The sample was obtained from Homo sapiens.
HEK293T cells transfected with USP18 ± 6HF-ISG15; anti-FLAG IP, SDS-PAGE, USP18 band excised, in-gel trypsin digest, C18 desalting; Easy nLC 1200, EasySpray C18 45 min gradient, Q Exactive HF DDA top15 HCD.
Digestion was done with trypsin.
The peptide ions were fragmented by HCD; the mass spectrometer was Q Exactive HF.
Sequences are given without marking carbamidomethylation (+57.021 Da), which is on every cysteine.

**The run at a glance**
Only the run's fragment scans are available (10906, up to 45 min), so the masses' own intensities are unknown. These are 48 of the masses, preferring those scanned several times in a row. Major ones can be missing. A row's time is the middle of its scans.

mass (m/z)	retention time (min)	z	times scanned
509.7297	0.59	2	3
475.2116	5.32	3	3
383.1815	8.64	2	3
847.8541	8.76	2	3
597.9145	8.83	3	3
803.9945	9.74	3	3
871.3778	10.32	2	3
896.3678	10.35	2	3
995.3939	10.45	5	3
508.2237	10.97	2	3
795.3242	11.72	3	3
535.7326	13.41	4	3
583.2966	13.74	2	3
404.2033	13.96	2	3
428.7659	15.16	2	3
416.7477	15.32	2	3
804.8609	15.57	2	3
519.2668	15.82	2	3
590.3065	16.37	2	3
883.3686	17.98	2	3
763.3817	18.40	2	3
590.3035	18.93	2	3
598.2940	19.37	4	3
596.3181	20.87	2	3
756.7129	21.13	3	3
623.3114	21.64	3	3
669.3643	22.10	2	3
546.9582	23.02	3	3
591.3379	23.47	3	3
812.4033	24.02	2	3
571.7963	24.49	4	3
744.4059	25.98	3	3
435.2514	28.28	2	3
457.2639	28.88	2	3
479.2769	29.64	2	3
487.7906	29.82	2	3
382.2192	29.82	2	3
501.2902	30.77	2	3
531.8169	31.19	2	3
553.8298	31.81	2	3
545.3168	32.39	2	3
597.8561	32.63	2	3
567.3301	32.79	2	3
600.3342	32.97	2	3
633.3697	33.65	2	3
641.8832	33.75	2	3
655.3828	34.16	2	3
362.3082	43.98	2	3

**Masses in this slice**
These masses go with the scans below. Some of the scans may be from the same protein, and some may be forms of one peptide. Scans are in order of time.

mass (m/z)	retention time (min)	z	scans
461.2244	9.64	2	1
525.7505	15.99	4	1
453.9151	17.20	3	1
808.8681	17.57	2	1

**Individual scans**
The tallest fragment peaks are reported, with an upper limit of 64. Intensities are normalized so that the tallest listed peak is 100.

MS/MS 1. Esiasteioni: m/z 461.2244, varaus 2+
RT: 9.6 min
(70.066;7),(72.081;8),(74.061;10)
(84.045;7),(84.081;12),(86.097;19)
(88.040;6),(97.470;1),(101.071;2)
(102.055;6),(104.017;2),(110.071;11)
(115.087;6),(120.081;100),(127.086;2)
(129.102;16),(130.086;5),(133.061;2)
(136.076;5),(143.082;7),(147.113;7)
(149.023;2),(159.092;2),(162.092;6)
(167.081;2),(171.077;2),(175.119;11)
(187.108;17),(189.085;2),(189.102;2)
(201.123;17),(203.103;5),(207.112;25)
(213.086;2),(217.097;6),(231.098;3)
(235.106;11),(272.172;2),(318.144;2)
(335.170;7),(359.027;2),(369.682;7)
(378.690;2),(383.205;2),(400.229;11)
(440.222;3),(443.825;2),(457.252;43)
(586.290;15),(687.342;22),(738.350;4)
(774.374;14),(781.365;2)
Matched peaks:
  175.119 y1 +R
  400.229 y3 +PQ
  457.252 y4 +G
  586.290 y5 +E
  687.342 y6 +T
  774.374 y7 +S
  235.106 b2 +FS
  383.205 y3-NH3
  440.222 y4-NH3
  335.170 y6-H2O++
  378.690 y7-H2O++
  217.097 b2-H2O
  318.144 b3-H2O
  207.112 a2
  171.077 int(ST-H2O)
  189.085 int(ST)
  203.103 int(TE-CO)
  213.086 int(TE-H2O)
  231.098 int(TE)
  70.066 Imm-P
  74.061 Imm-T
  84.045 Imm-E-H2O
  101.071 Imm-Q
  102.055 Imm-E
  120.081 Imm-F
Candidate: FSTEGPQR
How sure: 99%
Other contenders: none found
Source protein: Quinone oxidoreductase PIG3 (TP53I3, Q53FA7)

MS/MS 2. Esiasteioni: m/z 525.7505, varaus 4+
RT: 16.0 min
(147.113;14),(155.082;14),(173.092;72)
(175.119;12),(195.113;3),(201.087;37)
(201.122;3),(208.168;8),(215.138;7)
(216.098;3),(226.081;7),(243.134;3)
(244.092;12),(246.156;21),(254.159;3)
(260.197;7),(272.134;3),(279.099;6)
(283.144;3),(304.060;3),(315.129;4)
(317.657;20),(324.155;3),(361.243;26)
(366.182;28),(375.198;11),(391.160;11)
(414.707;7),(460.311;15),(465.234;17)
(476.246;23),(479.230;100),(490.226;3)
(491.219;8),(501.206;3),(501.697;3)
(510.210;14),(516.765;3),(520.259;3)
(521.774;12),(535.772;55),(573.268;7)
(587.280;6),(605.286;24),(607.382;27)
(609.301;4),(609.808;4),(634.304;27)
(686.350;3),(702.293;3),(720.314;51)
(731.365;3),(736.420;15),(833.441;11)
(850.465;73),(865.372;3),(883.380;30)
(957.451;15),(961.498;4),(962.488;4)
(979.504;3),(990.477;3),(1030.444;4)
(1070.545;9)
Matched peaks:
  175.119 y1 +R
  246.156 y2 +A
  375.198 y3 +E
  476.246 y4 +T
  605.286 y5 +E
  720.314 y6 +D
  883.380 y7 +Y
  1030.444 y8 +F
  573.268 y15+++
  254.159 b2 +RP
  520.259 b4 +EH
  634.304 b6 +GG
  317.657 b6++
  731.365 b7 +P
  366.182 b7++
  414.707 b8++ +P
  957.451 b9 +E
  479.230 b9++
  1070.545 b10 +L
  535.772 b10++
  609.301 b11++ +F
  587.280 y5-H2O
  865.372 y7-H2O
  155.082 int(GP)
  173.092 int(EA-CO)
  195.113 int(PP)
  201.087 int(EA)
  215.138 int(EL-CO)
  243.134 int(EL)
  279.099 int(YD)
  324.155 int(PPE)
  609.808 b11++ M+1
Candidate: RPEHGGPPELFYDETEAR
How sure: 99%
Other contenders: none found
Source protein: 18S rRNA (guanine-N(7))-methyltransferase (BUD23, O43709)

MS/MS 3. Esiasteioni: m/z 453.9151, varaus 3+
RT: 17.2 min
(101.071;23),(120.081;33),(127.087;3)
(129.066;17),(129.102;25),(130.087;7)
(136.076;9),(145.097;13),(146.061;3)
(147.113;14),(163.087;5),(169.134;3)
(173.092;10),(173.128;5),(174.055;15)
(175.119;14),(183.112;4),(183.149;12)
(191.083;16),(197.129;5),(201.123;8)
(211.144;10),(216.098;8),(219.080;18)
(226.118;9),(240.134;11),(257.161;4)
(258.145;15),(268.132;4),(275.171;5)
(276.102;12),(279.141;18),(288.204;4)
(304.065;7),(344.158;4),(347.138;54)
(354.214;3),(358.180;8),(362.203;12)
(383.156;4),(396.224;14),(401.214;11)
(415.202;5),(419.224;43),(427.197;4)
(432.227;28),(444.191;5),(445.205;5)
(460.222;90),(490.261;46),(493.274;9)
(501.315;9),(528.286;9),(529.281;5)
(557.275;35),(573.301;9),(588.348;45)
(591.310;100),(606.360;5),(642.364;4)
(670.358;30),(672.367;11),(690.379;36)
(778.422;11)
Matched peaks:
  147.113 y1 +K
  275.171 y2 +Q
  362.203 y3 +S
  419.224 y4 +G
  490.261 y5 +A
  591.310 y6 +T
  690.379 y7 +V
  219.080 b2 +M[Oxidation]A
  276.102 b3 +G
  347.138 b4 +A
  460.222 b5 +I
  557.275 b6 +P
  670.358 b7 +L
  129.102 y1-H2O
  130.087 y1-NH3
  257.161 y2-H2O
  258.145 y2-NH3
  173.092 y3-NH3++
  401.214 y4-H2O
  573.301 y6-H2O
  672.367 y7-H2O
  396.224 b5-CH4SO
  493.274 b6-CH4SO
  606.360 b7-CH4SO
  191.083 a2
  432.227 a5
  529.281 a6
  642.364 a7
  129.066 int(AG)
  173.128 int(VT-CO)
  183.112 int(VT-H2O)
  183.149 int(IP-CO)
  201.123 int(VT)
  211.144 int(IP)
  216.098 int(SQ)
  344.158 int(AGSQ)
  101.071 Imm-Q
Candidate: M[Oxidation]AGAIPLVTAGSQK
How sure: 99%
Other contenders: none found
Source protein: Quinone oxidoreductase PIG3 (TP53I3, Q53FA7)

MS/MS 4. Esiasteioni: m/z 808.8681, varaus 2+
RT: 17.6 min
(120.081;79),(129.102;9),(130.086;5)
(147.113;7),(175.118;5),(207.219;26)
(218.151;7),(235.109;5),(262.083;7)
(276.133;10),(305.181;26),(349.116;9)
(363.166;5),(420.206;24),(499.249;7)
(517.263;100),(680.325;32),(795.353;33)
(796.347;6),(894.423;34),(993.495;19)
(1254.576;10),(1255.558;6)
Matched peaks:
  147.113 y1 +K
  218.151 y2 +A
  305.181 y3 +S
  420.206 y4 +N[Deamidated]
  517.263 y5 +P
  680.325 y6 +Y
  795.353 y7 +D
  894.423 y8 +V
  993.495 y9 +V
  1254.576 y12 +GGM[Oxidation]
  276.133 b3 +AGF
  363.166 b4 +S
  129.102 y1-H2O
  130.086 y1-NH3
  499.249 y5-H2O
  235.109 int(FS)
  349.116 int(SGGM[Oxidation])
  120.081 Imm-F
Candidate: AGFSGGM[Oxidation]VVDYPN[Deamidated]SAK
How sure: 99%
Other contenders: none found
Source protein: 18S rRNA (guanine-N(7))-methyltransferase (BUD23, O43709)

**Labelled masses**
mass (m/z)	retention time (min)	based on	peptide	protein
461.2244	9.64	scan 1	FSTEGPQR	TP53I3
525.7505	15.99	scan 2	RPEHGGPPELFYDETEAR	BUD23
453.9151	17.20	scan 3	M[Oxidation]AGAIPLVTAGSQK	TP53I3
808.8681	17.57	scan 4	AGFSGGM[Oxidation]VVDYPN[Deamidated]SAK	BUD23

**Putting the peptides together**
- Scans 1 and 3: 2 peptides of Quinone oxidoreductase PIG3 (TP53I3, Q53FA7). These scans cover residues 163-176 and 289-296 of its 332 residues.
- Scans 2 and 4: 2 peptides of 18S rRNA (guanine-N(7))-methyltransferase (BUD23, O43709). These scans cover residues 7-24 and 181-196 of its 281 residues.